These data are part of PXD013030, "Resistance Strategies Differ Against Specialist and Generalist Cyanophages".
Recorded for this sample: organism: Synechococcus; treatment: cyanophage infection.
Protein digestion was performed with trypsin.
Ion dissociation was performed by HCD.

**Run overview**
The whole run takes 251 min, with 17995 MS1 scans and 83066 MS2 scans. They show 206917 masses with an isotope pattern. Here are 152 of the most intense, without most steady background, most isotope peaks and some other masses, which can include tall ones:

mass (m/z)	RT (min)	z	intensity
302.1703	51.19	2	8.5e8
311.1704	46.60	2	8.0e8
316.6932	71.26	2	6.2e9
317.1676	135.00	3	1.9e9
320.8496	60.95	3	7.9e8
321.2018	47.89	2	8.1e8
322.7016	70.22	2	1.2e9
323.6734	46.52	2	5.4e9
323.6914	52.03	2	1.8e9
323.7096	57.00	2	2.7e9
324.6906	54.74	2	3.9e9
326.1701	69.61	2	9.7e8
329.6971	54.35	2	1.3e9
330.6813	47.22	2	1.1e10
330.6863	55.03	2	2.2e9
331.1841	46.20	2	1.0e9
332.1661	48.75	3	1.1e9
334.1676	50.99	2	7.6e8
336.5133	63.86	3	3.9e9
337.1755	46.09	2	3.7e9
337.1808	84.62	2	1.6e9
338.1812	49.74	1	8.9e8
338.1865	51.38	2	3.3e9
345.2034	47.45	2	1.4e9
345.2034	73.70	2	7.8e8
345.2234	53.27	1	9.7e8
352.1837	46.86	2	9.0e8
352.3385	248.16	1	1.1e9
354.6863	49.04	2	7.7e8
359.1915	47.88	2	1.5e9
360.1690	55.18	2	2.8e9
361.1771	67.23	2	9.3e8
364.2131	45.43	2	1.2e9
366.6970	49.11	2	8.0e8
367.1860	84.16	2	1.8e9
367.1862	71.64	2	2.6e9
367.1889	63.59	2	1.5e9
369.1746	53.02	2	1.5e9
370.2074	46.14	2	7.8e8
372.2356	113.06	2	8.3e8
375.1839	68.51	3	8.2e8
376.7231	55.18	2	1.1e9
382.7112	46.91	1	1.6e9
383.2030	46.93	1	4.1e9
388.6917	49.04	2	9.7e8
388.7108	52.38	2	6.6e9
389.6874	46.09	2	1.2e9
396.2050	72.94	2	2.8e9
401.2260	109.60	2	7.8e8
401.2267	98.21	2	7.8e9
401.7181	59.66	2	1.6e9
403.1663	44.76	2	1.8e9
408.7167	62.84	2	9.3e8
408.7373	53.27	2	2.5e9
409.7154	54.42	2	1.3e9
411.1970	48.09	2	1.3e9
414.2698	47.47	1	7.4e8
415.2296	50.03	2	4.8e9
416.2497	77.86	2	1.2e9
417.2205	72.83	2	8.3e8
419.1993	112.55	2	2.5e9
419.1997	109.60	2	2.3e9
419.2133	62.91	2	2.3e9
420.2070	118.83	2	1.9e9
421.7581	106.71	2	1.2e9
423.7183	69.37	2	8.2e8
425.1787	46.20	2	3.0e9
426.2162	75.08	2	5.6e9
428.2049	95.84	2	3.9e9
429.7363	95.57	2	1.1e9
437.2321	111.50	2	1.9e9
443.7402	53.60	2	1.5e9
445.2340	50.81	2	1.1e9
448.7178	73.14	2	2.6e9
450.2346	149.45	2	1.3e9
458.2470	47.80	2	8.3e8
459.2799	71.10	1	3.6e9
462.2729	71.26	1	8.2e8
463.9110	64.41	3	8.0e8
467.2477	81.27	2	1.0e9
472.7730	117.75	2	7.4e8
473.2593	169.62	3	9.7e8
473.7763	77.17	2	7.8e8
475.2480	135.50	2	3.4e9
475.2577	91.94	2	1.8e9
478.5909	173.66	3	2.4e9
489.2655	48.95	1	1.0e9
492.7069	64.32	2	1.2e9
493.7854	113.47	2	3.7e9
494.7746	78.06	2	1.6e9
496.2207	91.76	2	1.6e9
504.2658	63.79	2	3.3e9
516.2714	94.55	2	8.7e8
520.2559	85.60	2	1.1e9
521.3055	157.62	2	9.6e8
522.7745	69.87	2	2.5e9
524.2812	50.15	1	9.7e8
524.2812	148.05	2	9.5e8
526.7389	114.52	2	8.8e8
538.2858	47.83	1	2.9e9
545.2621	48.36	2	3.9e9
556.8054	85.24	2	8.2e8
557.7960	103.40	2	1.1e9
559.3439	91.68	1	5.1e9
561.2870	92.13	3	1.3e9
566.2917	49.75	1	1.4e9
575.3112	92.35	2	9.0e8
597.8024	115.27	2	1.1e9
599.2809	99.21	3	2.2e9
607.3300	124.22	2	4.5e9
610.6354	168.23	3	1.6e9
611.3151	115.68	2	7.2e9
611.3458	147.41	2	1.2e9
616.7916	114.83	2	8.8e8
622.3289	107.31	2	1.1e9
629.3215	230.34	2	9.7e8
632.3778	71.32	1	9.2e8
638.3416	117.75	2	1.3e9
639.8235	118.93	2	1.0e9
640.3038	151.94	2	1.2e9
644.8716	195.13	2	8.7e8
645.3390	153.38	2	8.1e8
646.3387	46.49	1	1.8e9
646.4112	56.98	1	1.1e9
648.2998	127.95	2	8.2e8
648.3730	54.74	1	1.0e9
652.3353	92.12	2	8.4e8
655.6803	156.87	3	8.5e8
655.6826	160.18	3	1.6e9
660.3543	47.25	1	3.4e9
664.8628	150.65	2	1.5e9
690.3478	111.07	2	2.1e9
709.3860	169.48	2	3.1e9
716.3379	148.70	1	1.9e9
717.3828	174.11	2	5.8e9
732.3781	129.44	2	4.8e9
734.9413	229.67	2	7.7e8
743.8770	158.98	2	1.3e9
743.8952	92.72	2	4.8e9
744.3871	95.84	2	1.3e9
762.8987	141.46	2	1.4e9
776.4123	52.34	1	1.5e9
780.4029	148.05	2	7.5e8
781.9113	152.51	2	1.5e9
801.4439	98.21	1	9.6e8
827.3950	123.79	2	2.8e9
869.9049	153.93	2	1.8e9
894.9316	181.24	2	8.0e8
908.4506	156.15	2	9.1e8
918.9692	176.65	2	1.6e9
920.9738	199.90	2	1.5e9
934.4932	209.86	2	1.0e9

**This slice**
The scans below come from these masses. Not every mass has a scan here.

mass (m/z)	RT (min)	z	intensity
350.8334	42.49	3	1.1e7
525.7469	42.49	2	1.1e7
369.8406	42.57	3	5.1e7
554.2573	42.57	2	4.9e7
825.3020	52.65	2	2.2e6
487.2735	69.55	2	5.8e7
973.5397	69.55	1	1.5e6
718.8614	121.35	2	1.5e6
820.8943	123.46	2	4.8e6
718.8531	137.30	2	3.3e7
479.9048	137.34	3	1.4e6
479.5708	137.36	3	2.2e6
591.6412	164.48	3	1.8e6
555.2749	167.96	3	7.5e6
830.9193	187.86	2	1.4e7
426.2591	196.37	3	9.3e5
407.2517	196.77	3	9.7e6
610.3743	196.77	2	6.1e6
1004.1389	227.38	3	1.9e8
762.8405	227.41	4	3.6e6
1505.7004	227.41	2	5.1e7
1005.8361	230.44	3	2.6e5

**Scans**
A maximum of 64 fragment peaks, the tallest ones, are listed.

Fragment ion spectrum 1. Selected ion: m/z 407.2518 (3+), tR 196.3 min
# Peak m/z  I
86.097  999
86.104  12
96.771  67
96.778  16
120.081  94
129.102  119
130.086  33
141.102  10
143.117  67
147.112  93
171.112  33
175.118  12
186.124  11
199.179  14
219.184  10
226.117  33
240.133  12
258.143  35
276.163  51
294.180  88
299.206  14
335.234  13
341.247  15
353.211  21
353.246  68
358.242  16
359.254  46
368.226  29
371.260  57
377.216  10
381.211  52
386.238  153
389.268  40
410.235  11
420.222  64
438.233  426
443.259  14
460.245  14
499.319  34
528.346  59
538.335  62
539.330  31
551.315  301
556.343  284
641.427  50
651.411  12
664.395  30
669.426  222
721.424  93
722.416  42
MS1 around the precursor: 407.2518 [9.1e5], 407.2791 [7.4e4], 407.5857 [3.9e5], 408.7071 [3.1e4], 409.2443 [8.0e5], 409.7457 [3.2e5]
Suggested sequence: KGSLLGIIGSFK
Certainty: 0.99
Peak labels: 147.112: y1 | 294.180: y2 | 381.211: y3 | 438.233: y4 | 551.315: y5 | 276.163: y5^2+ | 664.395: y6 | 721.424: y7 | 186.124: b2 | 386.238: b4 | 499.319: b5 | 556.343: b6 | 669.426: b7 | 129.102: y1-H2O | 130.086: y1-NH3 | 420.222: y4-H2O | 368.226: b4-H2O | 538.335: b6-H2O | 651.411: b7-H2O | 358.242: a4 | 528.346: a6 | 641.427: a7 | 143.117: LG-CO internal | 171.112: LG internal | 240.133: GSL-H2O internal | 258.143: GSL internal | 86.097: imm. L/I | 120.081: imm. F

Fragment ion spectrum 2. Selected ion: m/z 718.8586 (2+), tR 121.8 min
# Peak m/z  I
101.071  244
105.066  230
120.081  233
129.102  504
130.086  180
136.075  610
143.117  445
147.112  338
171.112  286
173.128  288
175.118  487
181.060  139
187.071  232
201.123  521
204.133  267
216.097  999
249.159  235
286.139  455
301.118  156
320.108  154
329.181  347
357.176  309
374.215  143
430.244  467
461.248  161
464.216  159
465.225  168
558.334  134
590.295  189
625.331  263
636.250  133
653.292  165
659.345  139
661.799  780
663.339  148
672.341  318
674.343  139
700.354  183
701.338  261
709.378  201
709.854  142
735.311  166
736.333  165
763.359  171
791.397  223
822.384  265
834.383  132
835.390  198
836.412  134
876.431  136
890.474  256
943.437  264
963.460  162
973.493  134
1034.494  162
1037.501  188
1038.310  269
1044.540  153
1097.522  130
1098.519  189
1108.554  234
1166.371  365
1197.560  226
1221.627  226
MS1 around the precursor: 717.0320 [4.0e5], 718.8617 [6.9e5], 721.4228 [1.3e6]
Suggested sequence: SQLAM[+15.9949]VQTNW[+15.9949]VK
Certainty: 0.70
Peak labels: 147.112: y1 | 663.339: y5 | 791.397: y6 | 890.474: y7 | 1037.501: y8 | 1108.554: y9 | 1221.627: y10 | 216.097: b2 | 329.181: b3 | 129.102: y1-H2O | 130.086: y1-NH3 | 430.244: y3-H2O | 1044.540: y9-CH4SO | 709.854: p-H2O^2+ | 101.071: imm. Q

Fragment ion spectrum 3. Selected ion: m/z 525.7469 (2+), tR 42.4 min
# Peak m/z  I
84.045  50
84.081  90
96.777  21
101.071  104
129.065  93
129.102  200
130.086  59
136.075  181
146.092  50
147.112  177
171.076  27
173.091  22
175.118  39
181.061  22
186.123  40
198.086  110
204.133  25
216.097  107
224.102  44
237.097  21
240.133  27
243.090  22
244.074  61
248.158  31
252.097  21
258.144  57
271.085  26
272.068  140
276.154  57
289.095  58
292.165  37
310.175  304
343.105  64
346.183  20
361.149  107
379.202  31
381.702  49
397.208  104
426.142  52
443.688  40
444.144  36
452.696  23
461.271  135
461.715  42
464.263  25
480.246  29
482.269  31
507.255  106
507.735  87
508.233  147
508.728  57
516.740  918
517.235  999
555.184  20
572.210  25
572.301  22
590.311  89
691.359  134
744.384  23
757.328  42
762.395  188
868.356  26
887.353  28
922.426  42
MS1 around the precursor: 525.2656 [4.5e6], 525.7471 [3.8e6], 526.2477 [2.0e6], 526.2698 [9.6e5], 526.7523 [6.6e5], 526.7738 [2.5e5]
Suggested sequence: QC[+57.0215]ATEGKEK
Certainty: 0.99
Peak labels: 147.112: y1 | 276.154: y2 | 461.271: y4 | 590.311: y5 | 691.359: y6 | 346.183: y6^2+ | 762.395: y7 | 381.702: y7^2+ | 922.426: y8 | 461.715: y8^2+ | 289.095: b2 | 452.696: b8^2+ | 129.102: y1-H2O | 130.086: y1-NH3 | 258.144: y2-H2O | 572.301: y5-H2O | 744.384: y7-H2O | 271.085: b2-H2O | 272.068: b2-NH3 | 343.105: b3-NH3 | 572.210: b5-H2O | 757.328: b7-H2O | 887.353: b8-NH3 | 443.688: b8-H2O^2+ | 101.071: a1 | 516.740: p-H2O^2+ | 517.235: p-NH3^2+ | 173.091: AT internal | 186.123: GK internal | 84.045: imm. E-H2O | 84.081: imm. K-NH3

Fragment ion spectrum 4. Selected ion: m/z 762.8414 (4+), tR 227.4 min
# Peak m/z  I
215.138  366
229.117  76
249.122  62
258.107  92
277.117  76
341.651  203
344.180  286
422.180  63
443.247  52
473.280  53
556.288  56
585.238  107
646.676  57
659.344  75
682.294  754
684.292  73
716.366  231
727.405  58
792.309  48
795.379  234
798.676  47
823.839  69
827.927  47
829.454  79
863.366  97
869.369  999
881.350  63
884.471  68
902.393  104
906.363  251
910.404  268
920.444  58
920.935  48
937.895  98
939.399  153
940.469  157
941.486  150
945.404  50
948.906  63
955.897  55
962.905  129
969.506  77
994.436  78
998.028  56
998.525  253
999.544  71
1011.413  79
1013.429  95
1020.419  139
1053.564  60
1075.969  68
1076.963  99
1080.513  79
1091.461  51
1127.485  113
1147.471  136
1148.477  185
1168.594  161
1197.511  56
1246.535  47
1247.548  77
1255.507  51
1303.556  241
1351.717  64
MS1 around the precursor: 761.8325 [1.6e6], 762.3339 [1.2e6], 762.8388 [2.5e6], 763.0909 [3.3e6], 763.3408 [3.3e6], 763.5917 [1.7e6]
Suggested sequence: TIEVPDDQYILDAAEEQGIDLPYSC[+57.0215]R plus a calcium ion in place of two protons (+37.947 Da), site not determined
Certainty: 0.90
Peak labels: 422.180: y3 | 585.238: y4 | 682.294: y5 | 341.651: y5^2+ | 795.379: y6 | 910.404: y7 | 1080.513: y9 | 823.839: y14^2+ | 881.350: y15^2+ | 937.895: y16^2+ | 994.436: y17^2+ | 1075.969: y18^2+ | 1197.511: y20^2+ | 1303.556: y22^2+ | 215.138: b2 | 344.180: b3 | 443.247: b4 | 258.107: DAA internal

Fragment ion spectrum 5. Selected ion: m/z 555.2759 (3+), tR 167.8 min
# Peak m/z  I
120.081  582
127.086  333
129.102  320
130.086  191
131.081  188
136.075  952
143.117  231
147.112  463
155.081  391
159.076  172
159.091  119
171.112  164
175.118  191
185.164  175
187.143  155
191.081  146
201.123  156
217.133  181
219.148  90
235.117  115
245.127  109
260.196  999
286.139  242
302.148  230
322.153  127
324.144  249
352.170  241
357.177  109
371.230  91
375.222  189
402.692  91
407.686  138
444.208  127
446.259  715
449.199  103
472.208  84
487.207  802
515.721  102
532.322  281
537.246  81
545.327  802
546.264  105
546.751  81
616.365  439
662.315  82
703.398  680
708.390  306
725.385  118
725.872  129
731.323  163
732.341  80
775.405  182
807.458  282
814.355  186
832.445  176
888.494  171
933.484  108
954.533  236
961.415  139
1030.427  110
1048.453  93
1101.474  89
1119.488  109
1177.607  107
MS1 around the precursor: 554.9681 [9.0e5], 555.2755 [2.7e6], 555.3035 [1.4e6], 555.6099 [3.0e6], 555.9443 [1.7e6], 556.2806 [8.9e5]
Suggested sequence: YWHPFTESAVADIK
Certainty: 0.99
Peak labels: 147.112: y1 | 260.196: y2 | 375.222: y3 | 446.259: y4 | 545.327: y5 | 616.365: y6 | 703.398: y7 | 832.445: y8 | 933.484: y9 | 1177.607: y11 | 487.207: b3 | 731.323: b5 | 961.415: b7 | 1048.453: b8 | 1119.488: b9 | 129.102: y1-H2O | 130.086: y1-NH3 | 407.686: b6-H2O^2+ | 472.208: b7-H2O^2+ | 515.721: b8-H2O^2+ | 1101.474: b9-H2O | 322.153: a2 | 131.081: SA-CO internal | 143.117: AV-CO internal | 159.076: SA internal | 171.112: AV internal | 217.133: PF-CO internal | 235.117: HP internal | 245.127: PF internal | 286.139: VAD internal | 324.144: WH internal | 357.177: AVAD internal | 120.081: imm. F | 136.075: imm. Y | 159.091: imm. W

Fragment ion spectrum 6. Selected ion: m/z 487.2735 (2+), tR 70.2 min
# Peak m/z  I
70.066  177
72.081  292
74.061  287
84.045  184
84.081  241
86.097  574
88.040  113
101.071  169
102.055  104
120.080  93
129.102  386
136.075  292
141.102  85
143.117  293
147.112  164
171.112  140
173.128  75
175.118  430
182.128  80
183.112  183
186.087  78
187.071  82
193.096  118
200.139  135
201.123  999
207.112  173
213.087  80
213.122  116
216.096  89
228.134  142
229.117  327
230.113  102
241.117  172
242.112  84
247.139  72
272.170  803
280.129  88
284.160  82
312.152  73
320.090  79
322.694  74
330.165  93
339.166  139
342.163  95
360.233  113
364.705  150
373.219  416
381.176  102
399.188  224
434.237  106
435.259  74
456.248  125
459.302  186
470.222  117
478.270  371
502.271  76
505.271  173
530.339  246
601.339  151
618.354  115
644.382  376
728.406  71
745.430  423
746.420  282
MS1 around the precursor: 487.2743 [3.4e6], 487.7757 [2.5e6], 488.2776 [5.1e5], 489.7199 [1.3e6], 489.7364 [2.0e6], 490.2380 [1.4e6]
Suggested sequence: DLTNAVK[+57.0215]R
Certainty: 0.90
Peak labels: 175.118: y1 | 360.233: y2 | 459.302: y3 | 530.339: y4 | 644.382: y5 | 322.694: y5^2+ | 745.430: y6 | 373.219: y6^2+ | 229.117: b2 | 330.165: b3 | 728.406: y6-NH3 | 364.705: y6-NH3^2+ | 312.152: b3-H2O | 88.040: a1 | 201.123: a2 | 478.270: p-H2O^2+ | 143.117: AV-CO internal | 171.112: AV internal | 186.087: NA internal | 216.096: TN internal | 72.081: imm. V | 74.061: imm. T | 86.097: imm. L/I

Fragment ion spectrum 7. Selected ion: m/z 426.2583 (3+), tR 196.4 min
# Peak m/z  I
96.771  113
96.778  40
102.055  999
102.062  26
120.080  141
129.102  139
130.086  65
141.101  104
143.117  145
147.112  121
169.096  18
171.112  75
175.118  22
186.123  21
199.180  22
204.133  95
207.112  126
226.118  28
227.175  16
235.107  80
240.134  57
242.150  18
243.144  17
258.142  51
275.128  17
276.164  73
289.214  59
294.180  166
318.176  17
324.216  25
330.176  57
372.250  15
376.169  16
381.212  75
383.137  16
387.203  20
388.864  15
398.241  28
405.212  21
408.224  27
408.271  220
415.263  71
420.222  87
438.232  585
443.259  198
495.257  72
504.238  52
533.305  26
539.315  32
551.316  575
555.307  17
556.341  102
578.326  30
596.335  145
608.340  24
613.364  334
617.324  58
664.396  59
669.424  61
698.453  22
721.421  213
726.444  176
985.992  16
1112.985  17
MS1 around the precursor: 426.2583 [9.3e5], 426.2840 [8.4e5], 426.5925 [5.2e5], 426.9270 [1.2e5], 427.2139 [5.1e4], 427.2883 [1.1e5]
Relative to scan 1, this peptide measures about 57.02 Da heavier. The peaks in common include that scan's y1, y2, y3, y4, y5, y5^2+, y6 and y7. Shifted by that mass: that scan's b2 to 243.144, b4 to 443.259, b5 to 556.341, b6 to 613.364, b7 to 726.444.
Suggested sequence: [+57.0215]-KGSLLGIIGSFK
Certainty: 0.60
Close rivals: K[+57.0215]GSLLGIIGSFK (0.30)
The fragments leave the site open.
Peak labels (top candidate): 147.112: y1 | 294.180: y2 | 381.212: y3 | 438.232: y4 | 551.316: y5 | 276.164: y5^2+ | 664.396: y6 | 721.421: y7 | 186.123: b1 | 243.144: b2 | 330.176: b3 | 443.259: b4 | 556.341: b5 | 613.364: b6 | 726.444: b7 | 129.102: y1-H2O | 130.086: y1-NH3 | 420.222: y4-H2O | 533.305: y5-H2O | 226.118: b2-NH3 | 539.315: b5-NH3 | 596.335: b6-NH3 | 415.263: a4 | 698.453: a7 | 143.117: LG-CO internal | 171.112: LG internal | 199.180: LL-CO internal | 207.112: SF-CO internal | 227.175: LL internal | 235.107: SF internal | 240.134: GSL-H2O internal | 258.142: GSL internal | 405.212: IGSF internal | 120.080: imm. F

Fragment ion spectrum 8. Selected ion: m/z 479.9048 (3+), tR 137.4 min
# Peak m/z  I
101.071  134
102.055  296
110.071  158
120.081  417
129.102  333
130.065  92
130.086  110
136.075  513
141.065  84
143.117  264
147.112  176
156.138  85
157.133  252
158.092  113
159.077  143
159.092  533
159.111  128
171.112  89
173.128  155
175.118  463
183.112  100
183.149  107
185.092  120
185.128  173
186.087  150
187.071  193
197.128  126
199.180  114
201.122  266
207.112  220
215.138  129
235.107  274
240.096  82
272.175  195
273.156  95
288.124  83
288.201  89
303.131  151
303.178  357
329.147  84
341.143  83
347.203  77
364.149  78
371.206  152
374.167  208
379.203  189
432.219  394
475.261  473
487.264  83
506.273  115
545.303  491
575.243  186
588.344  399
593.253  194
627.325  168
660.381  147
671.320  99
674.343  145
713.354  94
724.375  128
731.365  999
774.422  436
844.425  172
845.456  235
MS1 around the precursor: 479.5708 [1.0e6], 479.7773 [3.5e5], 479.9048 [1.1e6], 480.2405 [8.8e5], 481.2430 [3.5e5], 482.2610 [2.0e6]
Suggested sequence: YAEQTLGELEQR isolated at M+1
Certainty: 0.99
Peak labels: 175.118: y1 | 303.178: y2 | 432.219: y3 | 545.303: y4 | 273.156: y4^2+ | 674.343: y5 | 731.365: y6 | 235.107: b2 | 364.149: b3 | 593.253: b5 | 158.092: y1-NH3 | 713.354: y6-H2O | 575.243: b5-H2O | 207.112: a2 | 329.147: AEQ internal | 101.071: imm. Q | 102.055: imm. E | 136.075: imm. Y

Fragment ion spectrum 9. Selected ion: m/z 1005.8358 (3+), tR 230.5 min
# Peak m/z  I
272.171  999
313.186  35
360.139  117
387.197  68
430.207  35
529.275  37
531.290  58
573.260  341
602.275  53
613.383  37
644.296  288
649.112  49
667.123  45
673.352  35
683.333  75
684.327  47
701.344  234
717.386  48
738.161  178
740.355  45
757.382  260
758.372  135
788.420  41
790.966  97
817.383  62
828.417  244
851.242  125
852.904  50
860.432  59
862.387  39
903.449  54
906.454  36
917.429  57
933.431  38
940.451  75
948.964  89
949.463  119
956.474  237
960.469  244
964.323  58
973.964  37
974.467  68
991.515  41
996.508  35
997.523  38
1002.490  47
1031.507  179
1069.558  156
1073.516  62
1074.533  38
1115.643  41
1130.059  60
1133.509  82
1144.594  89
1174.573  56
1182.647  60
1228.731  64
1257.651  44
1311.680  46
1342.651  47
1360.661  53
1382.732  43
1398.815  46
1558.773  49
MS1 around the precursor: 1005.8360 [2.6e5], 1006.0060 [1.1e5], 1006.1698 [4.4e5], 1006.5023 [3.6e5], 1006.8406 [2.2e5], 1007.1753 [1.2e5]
Suggested sequence: ASSLDQVGPFATSVSDAAELLQAIAGEDPR
Certainty: 0.99
Peak labels: 272.171: y2 | 387.197: y3 | 573.260: y5 | 644.296: y6 | 757.382: y7 | 828.417: y8 | 956.474: y9 | 1069.558: y10 | 1182.647: y11 | 1311.680: y12 | 1382.732: y13 | 602.275: b6 | 701.344: b7 | 758.372: b8 | 1002.490: b10 | 1073.516: b11 | 1174.573: b12 | 1360.661: b14 | 683.333: b7-H2O | 740.355: b8-H2O | 1342.651: b14-H2O | 673.352: a7 | 313.186: LQA internal

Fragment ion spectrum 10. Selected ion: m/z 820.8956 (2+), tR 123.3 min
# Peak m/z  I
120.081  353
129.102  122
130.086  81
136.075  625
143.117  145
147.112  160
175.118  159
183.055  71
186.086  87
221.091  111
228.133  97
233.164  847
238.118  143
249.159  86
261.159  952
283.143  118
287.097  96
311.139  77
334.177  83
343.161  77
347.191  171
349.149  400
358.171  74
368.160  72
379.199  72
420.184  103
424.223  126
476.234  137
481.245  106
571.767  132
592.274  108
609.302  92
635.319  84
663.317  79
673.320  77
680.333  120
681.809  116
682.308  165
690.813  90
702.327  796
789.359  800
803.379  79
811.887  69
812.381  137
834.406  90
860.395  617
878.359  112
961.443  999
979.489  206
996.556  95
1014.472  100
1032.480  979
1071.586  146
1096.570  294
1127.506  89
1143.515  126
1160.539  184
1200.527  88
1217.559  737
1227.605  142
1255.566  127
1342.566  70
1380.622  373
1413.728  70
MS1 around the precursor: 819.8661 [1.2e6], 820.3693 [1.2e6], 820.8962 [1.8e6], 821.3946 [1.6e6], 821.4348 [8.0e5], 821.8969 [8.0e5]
Suggested sequence: LFYGQATASPEEAEK
Certainty: 0.99
Peak labels: 147.112: y1 | 347.191: y3 | 476.234: y4 | 702.327: y6 | 789.359: y7 | 860.395: y8 | 961.443: y9 | 1032.480: y10 | 1160.539: y11 | 1217.559: y12 | 1380.622: y13 | 690.813: y13^2+ | 261.159: b2 | 424.223: b3 | 481.245: b4 | 609.302: b5 | 680.333: b6 | 129.102: y1-H2O | 130.086: y1-NH3 | 1014.472: y10-H2O | 1143.515: y11-NH3 | 571.767: y11-H2O^2+ | 1200.527: y12-NH3 | 681.809: y13-H2O^2+ | 682.308: y13-NH3^2+ | 592.274: b5-NH3 | 663.317: b6-NH3 | 834.406: b8-H2O | 233.164: a2 | 811.887: p-H2O^2+ | 812.381: p-NH3^2+ | 186.086: GQ internal | 221.091: YG internal | 283.143: FY-CO internal | 311.139: FY internal | 349.149: YGQ internal | 358.171: GQAT internal | 368.160: FYG internal | 420.184: YGQA internal | 120.081: imm. F | 136.075: imm. Y

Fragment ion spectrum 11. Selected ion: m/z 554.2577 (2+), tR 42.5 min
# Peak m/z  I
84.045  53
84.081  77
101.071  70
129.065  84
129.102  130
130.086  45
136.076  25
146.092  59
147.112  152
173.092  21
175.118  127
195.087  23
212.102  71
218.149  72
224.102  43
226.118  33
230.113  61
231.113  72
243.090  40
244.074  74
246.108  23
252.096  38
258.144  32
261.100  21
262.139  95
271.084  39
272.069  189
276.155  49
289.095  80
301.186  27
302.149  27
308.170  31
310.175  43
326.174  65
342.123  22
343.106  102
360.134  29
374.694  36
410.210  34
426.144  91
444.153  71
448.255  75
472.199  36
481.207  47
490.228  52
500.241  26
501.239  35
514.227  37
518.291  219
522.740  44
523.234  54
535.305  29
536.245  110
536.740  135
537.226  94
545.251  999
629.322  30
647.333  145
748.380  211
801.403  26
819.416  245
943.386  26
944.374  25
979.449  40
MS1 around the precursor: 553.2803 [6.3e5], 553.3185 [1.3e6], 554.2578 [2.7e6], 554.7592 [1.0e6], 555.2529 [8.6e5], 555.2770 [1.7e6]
Compared with scan 3, this peptide measures about 57.02 Da heavier. Recurring here: that scan's b2, y1 and y2. Moved by the same mass, divided by the ion's charge: that scan's b8^2+ to 481.207, y4 to 518.291, y5 to 647.333, y6 to 748.380, y6^2+ to 374.694.
Suggested sequence: QC[+57.0215]ATEGK[+57.0215]EK
Certainty: 0.75
Peak labels: 147.112: y1 | 276.155: y2 | 518.291: y4 | 647.333: y5 | 748.380: y6 | 374.694: y6^2+ | 819.416: y7 | 410.210: y7^2+ | 979.449: y8 | 490.228: y8^2+ | 289.095: b2 | 360.134: b3 | 481.207: b8^2+ | 129.102: y1-H2O | 130.086: y1-NH3 | 258.144: y2-H2O | 629.322: y5-H2O | 801.403: y7-H2O | 271.084: b2-H2O | 272.069: b2-NH3 | 342.123: b3-H2O | 343.106: b3-NH3 | 444.153: b4-NH3 | 943.386: b8-H2O | 944.374: b8-NH3 | 472.199: b8-H2O^2+ | 101.071: a1 | 261.100: a2 | 545.251: p-H2O^2+ | 173.092: AT internal | 84.045: imm. E-H2O | 84.081: imm. K-NH3

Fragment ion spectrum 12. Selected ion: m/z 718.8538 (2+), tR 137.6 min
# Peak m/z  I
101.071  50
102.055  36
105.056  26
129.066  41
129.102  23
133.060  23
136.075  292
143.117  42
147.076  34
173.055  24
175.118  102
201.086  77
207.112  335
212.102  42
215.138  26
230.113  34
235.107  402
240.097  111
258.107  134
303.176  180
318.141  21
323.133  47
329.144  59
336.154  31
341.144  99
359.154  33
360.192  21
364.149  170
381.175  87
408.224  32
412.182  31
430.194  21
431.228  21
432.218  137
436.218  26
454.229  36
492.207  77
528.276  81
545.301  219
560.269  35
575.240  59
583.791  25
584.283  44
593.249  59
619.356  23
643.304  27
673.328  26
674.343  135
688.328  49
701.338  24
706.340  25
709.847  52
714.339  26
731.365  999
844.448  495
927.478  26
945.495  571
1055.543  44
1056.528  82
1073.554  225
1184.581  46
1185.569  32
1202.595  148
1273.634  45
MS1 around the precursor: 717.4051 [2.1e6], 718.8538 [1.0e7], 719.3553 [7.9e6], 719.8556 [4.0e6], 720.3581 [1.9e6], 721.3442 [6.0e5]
Suggested sequence: YAEQTLGELEQR
Certainty: 0.99
Peak labels: 175.118: y1 | 303.176: y2 | 432.218: y3 | 545.301: y4 | 674.343: y5 | 731.365: y6 | 844.448: y7 | 945.495: y8 | 1073.554: y9 | 1202.595: y10 | 1273.634: y11 | 235.107: b2 | 364.149: b3 | 492.207: b4 | 593.249: b5 | 706.340: b6 | 528.276: y4-NH3 | 714.339: y6-NH3 | 927.478: y8-H2O | 1055.543: y9-H2O | 1056.528: y9-NH3 | 1184.581: y10-H2O | 1185.569: y10-NH3 | 575.240: b5-H2O | 688.328: b6-H2O | 207.112: a2 | 336.154: a3 | 709.847: p-H2O^2+ | 201.086: AE internal | 212.102: QT-H2O internal | 215.138: TL internal | 230.113: QT internal | 240.097: EQ-H2O internal | 258.107: EQ internal | 329.144: AEQ internal | 341.144: EQT-H2O internal | 359.154: EQT internal | 430.194: AEQT internal | 101.071: imm. Q | 102.055: imm. E | 136.075: imm. Y

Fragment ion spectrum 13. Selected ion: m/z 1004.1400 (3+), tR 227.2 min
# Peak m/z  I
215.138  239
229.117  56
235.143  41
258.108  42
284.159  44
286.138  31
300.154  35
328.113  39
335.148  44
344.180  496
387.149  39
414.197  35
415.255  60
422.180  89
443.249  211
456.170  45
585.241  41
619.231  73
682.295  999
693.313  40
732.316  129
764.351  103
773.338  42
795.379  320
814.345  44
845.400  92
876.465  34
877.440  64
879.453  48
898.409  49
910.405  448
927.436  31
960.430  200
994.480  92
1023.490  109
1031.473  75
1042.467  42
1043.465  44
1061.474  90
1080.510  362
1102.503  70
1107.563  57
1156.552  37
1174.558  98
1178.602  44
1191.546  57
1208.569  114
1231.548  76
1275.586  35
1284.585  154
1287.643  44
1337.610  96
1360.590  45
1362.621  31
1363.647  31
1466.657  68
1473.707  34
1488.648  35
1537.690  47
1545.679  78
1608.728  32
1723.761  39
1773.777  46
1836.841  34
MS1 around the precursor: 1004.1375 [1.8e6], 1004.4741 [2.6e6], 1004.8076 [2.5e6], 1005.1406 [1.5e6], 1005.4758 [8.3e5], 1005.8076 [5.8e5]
Relative to scan 4, the neutral mass is about 37.94 Da lighter. Recurring here: that scan's b3, b4, y3, y4, y5, y6, y7 and y9. Shifted by that mass, divided by the ion's charge: that scan's y22^2+ to 1284.585.
Suggested sequence: TIEVPDDQYILDAAEEQGIDLPYSC[+57.0215]R
Certainty: 0.99
Peak labels: 335.148: y2 | 422.180: y3 | 585.241: y4 | 682.295: y5 | 795.379: y6 | 910.405: y7 | 1023.490: y8 | 1080.510: y9 | 1208.569: y10 | 1337.610: y11 | 1466.657: y12 | 1537.690: y13 | 1608.728: y14 | 1723.761: y15 | 1836.841: y16 | 1284.585: y22^2+ | 215.138: b2 | 344.180: b3 | 443.249: b4 | 898.409: b8 | 1061.474: b9 | 1174.558: b10 | 1287.643: b11 | 1473.707: b13 | 1191.546: y10-NH3 | 1043.465: b9-H2O | 1156.552: b10-H2O | 415.255: a4 | 229.117: EV internal | 258.108: EQ internal | 286.138: GID internal | 300.154: LDA internal | 328.113: PDD internal | 387.149: EEQ internal | 414.197: QGID internal | 456.170: PDDQ internal | 619.231: PDDQY internal | 732.316: PDDQYI internal

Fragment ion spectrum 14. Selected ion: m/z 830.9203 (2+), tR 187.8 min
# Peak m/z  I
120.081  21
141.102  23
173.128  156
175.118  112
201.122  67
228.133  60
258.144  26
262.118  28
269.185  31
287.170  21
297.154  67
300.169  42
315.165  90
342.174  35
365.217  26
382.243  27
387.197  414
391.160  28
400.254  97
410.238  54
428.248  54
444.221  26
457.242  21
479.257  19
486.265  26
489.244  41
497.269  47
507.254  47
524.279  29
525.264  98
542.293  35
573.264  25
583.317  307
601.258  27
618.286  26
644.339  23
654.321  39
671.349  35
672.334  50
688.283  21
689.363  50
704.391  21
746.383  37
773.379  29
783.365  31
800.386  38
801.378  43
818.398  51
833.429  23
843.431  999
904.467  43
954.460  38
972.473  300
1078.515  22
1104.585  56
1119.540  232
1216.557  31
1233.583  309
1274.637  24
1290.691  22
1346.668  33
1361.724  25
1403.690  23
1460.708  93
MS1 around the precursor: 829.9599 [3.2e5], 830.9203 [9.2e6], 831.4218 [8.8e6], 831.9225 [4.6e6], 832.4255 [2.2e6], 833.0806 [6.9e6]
Suggested sequence: SLGGLNFEPYPVPDR
Certainty: 0.99
Peak labels: 175.118: y1 | 387.197: y3 | 486.265: y4 | 583.317: y5 | 746.383: y6 | 843.431: y7 | 972.473: y8 | 1119.540: y9 | 1233.583: y10 | 1346.668: y11 | 1403.690: y12 | 1460.708: y13 | 201.122: b2 | 258.144: b3 | 315.165: b4 | 428.248: b5 | 542.293: b6 | 689.363: b7 | 818.398: b8 | 1078.515: b10 | 1274.637: b12 | 954.460: y8-H2O | 1216.557: y10-NH3 | 297.154: b4-H2O | 410.238: b5-H2O | 524.279: b6-H2O | 525.264: b6-NH3 | 671.349: b7-H2O | 672.334: b7-NH3 | 800.386: b8-H2O | 801.378: b8-NH3 | 173.128: a2 | 287.170: a4 | 400.254: a5 | 228.133: LN internal | 262.118: NF internal | 342.174: GGLN internal | 391.160: NFE internal | 457.242: PYPV internal | 120.081: imm. F

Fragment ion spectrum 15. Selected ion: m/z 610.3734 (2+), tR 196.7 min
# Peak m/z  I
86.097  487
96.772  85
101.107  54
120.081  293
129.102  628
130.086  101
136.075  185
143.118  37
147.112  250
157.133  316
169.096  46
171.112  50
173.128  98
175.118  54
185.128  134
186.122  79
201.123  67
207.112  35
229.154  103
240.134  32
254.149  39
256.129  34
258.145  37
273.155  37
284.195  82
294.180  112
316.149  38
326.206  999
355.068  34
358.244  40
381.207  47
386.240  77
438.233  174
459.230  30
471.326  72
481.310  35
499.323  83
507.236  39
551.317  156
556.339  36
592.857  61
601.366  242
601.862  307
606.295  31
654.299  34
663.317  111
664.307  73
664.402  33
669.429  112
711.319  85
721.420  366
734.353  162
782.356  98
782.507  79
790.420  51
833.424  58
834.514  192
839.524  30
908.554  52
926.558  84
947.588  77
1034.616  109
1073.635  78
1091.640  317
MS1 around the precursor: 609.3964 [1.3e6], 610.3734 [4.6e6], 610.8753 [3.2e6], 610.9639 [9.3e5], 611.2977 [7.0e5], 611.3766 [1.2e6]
Same neutral mass as scan 1, in a different charge state and at about the same time. The peaks in common include scan 1's b7, y1, y2, y3, y4, y5, y6 and y7.
Suggested sequence: KGSLLGIIGSFK
Certainty: 0.99
Peak labels: 147.112: y1 | 294.180: y2 | 381.207: y3 | 438.233: y4 | 551.317: y5 | 664.402: y6 | 721.420: y7 | 834.514: y8 | 947.588: y9 | 1034.616: y10 | 1091.640: y11 | 186.122: b2 | 273.155: b3 | 386.240: b4 | 499.323: b5 | 556.339: b6 | 669.429: b7 | 782.507: b8 | 839.524: b9 | 926.558: b10 | 1073.635: b11 | 129.102: y1-H2O | 130.086: y1-NH3 | 169.096: b2-NH3 | 256.129: b3-NH3 | 481.310: b5-H2O | 908.554: b10-H2O | 101.107: a1 | 358.244: a4 | 471.326: a5 | 601.366: p-H2O^2+ | 601.862: p-NH3^2+ | 143.118: LG-CO internal | 171.112: LG internal | 173.128: SL-CO internal | 201.123: SL internal | 240.134: GSL-H2O internal | 258.145: GSL internal | 284.195: LLG internal | 86.097: imm. L/I | 120.081: imm. F

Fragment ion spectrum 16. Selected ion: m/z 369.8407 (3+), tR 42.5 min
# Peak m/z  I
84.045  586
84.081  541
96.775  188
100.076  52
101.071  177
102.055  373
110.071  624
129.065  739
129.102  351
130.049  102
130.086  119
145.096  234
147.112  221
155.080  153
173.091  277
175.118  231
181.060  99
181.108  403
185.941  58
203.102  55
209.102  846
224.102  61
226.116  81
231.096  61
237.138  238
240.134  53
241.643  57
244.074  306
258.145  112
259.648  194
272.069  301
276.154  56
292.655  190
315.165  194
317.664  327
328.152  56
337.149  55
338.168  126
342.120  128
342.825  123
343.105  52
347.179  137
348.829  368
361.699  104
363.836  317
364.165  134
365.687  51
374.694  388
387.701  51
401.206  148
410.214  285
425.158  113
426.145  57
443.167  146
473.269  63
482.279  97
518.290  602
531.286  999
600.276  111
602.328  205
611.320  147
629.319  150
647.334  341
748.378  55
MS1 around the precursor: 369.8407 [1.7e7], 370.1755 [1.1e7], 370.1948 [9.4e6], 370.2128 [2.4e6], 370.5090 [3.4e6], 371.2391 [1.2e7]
Relative to scan 3, the neutral mass is about 57.02 Da heavier. The peaks in common include that scan's y1 and y2. Moved by the same mass, divided by the ion's charge: scan 3's y4 to 518.290, y5 to 647.334, y6 to 748.378, y6^2+ to 374.694, y7^2+ to 410.214.
Suggested sequence: QC[+57.0215]ATEGK[+57.0215]EK
Certainty: 0.70
Peak labels: 147.112: y1 | 276.154: y2 | 518.290: y4 | 259.648: y4^2+ | 647.334: y5 | 748.378: y6 | 374.694: y6^2+ | 410.214: y7^2+ | 129.102: y1-H2O | 130.086: y1-NH3 | 258.145: y2-H2O | 629.319: y5-H2O | 315.165: y5-H2O^2+ | 365.687: y6-H2O^2+ | 401.206: y7-H2O^2+ | 272.069: b2-NH3 | 342.120: b3-H2O | 343.105: b3-NH3 | 443.167: b4-H2O | 101.071: a1 | 363.836: p-H2O^3+ | 364.165: p-NH3^3+ | 84.045: imm. E-H2O | 84.081: imm. K-NH3 | 102.055: imm. E

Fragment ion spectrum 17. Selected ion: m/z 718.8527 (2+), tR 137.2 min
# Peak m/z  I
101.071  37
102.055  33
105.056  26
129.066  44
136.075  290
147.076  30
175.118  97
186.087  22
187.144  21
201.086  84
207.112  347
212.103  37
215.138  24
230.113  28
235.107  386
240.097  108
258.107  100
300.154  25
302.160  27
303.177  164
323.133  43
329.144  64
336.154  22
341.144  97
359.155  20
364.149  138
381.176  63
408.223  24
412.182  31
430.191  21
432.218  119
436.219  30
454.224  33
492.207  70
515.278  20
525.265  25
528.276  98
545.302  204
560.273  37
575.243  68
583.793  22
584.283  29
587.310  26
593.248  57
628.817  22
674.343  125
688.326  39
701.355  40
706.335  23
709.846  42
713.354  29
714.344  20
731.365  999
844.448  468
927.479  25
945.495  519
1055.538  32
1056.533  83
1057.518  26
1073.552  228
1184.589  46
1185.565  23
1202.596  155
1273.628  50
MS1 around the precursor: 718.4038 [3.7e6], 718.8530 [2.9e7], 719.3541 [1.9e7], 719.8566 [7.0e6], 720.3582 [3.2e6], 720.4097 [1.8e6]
The same precursor as scan 12 and at about the same time. Shared peaks include scan 12's y4, y5, y6, y7, y8, y9, y10 and y11.
Suggested sequence: YAEQTLGELEQR
Certainty: 0.99
Peak labels: 175.118: y1 | 303.177: y2 | 432.218: y3 | 545.302: y4 | 674.343: y5 | 731.365: y6 | 844.448: y7 | 945.495: y8 | 1073.552: y9 | 1202.596: y10 | 1273.628: y11 | 235.107: b2 | 364.149: b3 | 492.207: b4 | 593.248: b5 | 706.335: b6 | 528.276: y4-NH3 | 713.354: y6-H2O | 714.344: y6-NH3 | 927.479: y8-H2O | 1055.538: y9-H2O | 1056.533: y9-NH3 | 1184.589: y10-H2O | 1185.565: y10-NH3 | 575.243: b5-H2O | 688.326: b6-H2O | 207.112: a2 | 336.154: a3 | 709.846: p-H2O^2+ | 187.144: TL-CO internal | 201.086: AE internal | 212.103: QT-H2O internal | 215.138: TL internal | 230.113: QT internal | 240.097: EQ-H2O internal | 258.107: EQ internal | 300.154: LGE internal | 329.144: AEQ internal | 341.144: EQT-H2O internal | 359.155: EQT internal | 430.191: AEQT internal | 101.071: imm. Q | 102.055: imm. E | 136.075: imm. Y

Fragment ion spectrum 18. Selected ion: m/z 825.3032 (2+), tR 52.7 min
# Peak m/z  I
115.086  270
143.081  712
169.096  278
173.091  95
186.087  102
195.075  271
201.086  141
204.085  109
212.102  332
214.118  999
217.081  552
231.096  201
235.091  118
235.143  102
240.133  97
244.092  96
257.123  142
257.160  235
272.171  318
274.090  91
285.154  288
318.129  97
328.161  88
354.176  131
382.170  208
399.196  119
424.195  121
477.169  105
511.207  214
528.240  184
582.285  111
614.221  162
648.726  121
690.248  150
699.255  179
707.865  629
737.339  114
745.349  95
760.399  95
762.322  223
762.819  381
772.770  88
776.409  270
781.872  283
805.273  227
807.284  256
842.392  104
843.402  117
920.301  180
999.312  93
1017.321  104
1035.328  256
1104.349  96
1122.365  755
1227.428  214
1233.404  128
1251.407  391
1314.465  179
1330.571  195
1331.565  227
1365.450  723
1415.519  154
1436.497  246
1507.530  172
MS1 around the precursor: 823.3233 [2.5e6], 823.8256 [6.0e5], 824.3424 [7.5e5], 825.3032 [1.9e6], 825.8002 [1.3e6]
Suggested sequence: AAAANESDDSGTDSTES, carrying a sodium ion in place of a proton (+21.982 Da) at an undetermined site
Certainty: 0.90
Peak labels: 235.091: y2 | 805.273: y8 | 920.301: y9 | 1035.328: y10 | 1122.365: y11 | 1251.407: y12 | 1365.450: y13 | 1436.497: y14 | 1507.530: y15 | 143.081: b2 | 214.118: b3 | 285.154: b4 | 399.196: b5 | 528.240: b6 | 1227.428: b13 | 1314.465: b14 | 1415.519: b15 | 217.081: y2-H2O | 318.129: y3-H2O | 1017.321: y10-H2O | 1104.349: y11-H2O | 1233.404: y12-H2O | 382.170: b5-NH3 | 511.207: b6-NH3 | 115.086: a2 | 257.160: a4 | 186.087: AN internal | 231.096: TE internal | 244.092: NE internal | 257.123: AAN internal | 328.161: AAAN internal

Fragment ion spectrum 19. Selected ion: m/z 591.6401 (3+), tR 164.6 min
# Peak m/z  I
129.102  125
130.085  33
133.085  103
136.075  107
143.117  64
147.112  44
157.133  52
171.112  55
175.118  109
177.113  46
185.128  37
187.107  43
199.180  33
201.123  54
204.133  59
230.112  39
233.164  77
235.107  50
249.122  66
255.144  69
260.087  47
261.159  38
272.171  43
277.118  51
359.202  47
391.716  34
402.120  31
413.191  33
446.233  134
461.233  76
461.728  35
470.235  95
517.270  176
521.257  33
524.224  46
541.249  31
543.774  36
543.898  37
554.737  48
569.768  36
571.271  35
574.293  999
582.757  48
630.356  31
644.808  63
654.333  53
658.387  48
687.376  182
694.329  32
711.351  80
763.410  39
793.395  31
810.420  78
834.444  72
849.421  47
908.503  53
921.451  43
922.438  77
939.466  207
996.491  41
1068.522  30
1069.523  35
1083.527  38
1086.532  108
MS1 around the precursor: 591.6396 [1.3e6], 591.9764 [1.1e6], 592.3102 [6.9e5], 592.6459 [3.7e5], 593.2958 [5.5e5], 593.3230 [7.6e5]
Suggested sequence: QFHQIGVEFLGASSPR
Certainty: 0.99
Peak labels: 175.118: y1 | 272.171: y2 | 359.202: y3 | 446.233: y4 | 517.270: y5 | 574.293: y6 | 687.376: y7 | 834.444: y8 | 413.191: b3 | 541.249: b4 | 654.333: b5 | 711.351: b6 | 810.420: b7 | 939.466: b8 | 470.235: b8^2+ | 1086.532: b9 | 543.774: b9^2+ | 255.144: y2-NH3 | 524.224: b4-NH3 | 694.329: b6-NH3 | 793.395: b7-NH3 | 921.451: b8-H2O | 922.438: b8-NH3 | 461.233: b8-H2O^2+ | 1068.522: b9-H2O | 143.117: IG-CO internal | 171.112: IG internal | 233.164: FL-CO internal | 249.122: EF-CO internal | 261.159: FL internal | 277.118: EF internal | 1069.523: b9-H2O M+1

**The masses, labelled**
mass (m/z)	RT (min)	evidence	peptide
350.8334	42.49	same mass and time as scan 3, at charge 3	QC[+57.0215]ATEGKEK
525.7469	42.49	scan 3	QC[+57.0215]ATEGKEK
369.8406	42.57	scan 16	QC[+57.0215]ATEGK[+57.0215]EK (uncertain)
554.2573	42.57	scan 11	QC[+57.0215]ATEGK[+57.0215]EK (uncertain)
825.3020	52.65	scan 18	AAAANESDDSGTDSTES with a sodium ion in place of a proton (+21.982 Da) (unlocalised)
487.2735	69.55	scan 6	DLTNAVK[+57.0215]R
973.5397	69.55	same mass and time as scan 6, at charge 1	DLTNAVK[+57.0215]R
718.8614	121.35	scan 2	SQLAM[+15.9949]VQTNW[+15.9949]VK (uncertain)
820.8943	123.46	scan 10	LFYGQATASPEEAEK
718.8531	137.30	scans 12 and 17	YAEQTLGELEQR
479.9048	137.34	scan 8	YAEQTLGELEQR isolated at M+1
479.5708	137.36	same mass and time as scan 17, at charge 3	YAEQTLGELEQR
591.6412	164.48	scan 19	QFHQIGVEFLGASSPR
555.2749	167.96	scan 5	YWHPFTESAVADIK
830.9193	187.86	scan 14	SLGGLNFEPYPVPDR
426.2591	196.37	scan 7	[+57.0215]-KGSLLGIIGSFK (site uncertain)
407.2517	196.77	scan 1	KGSLLGIIGSFK
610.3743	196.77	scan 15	KGSLLGIIGSFK
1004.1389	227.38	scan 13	TIEVPDDQYILDAAEEQGIDLPYSC[+57.0215]R
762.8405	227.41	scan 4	TIEVPDDQYILDAAEEQGIDLPYSC[+57.0215]R + a calcium ion in place of two protons (+37.947 Da) (site open)
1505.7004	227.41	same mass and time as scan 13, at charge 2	TIEVPDDQYILDAAEEQGIDLPYSC[+57.0215]R
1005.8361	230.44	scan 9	ASSLDQVGPFATSVSDAAELLQAIAGEDPR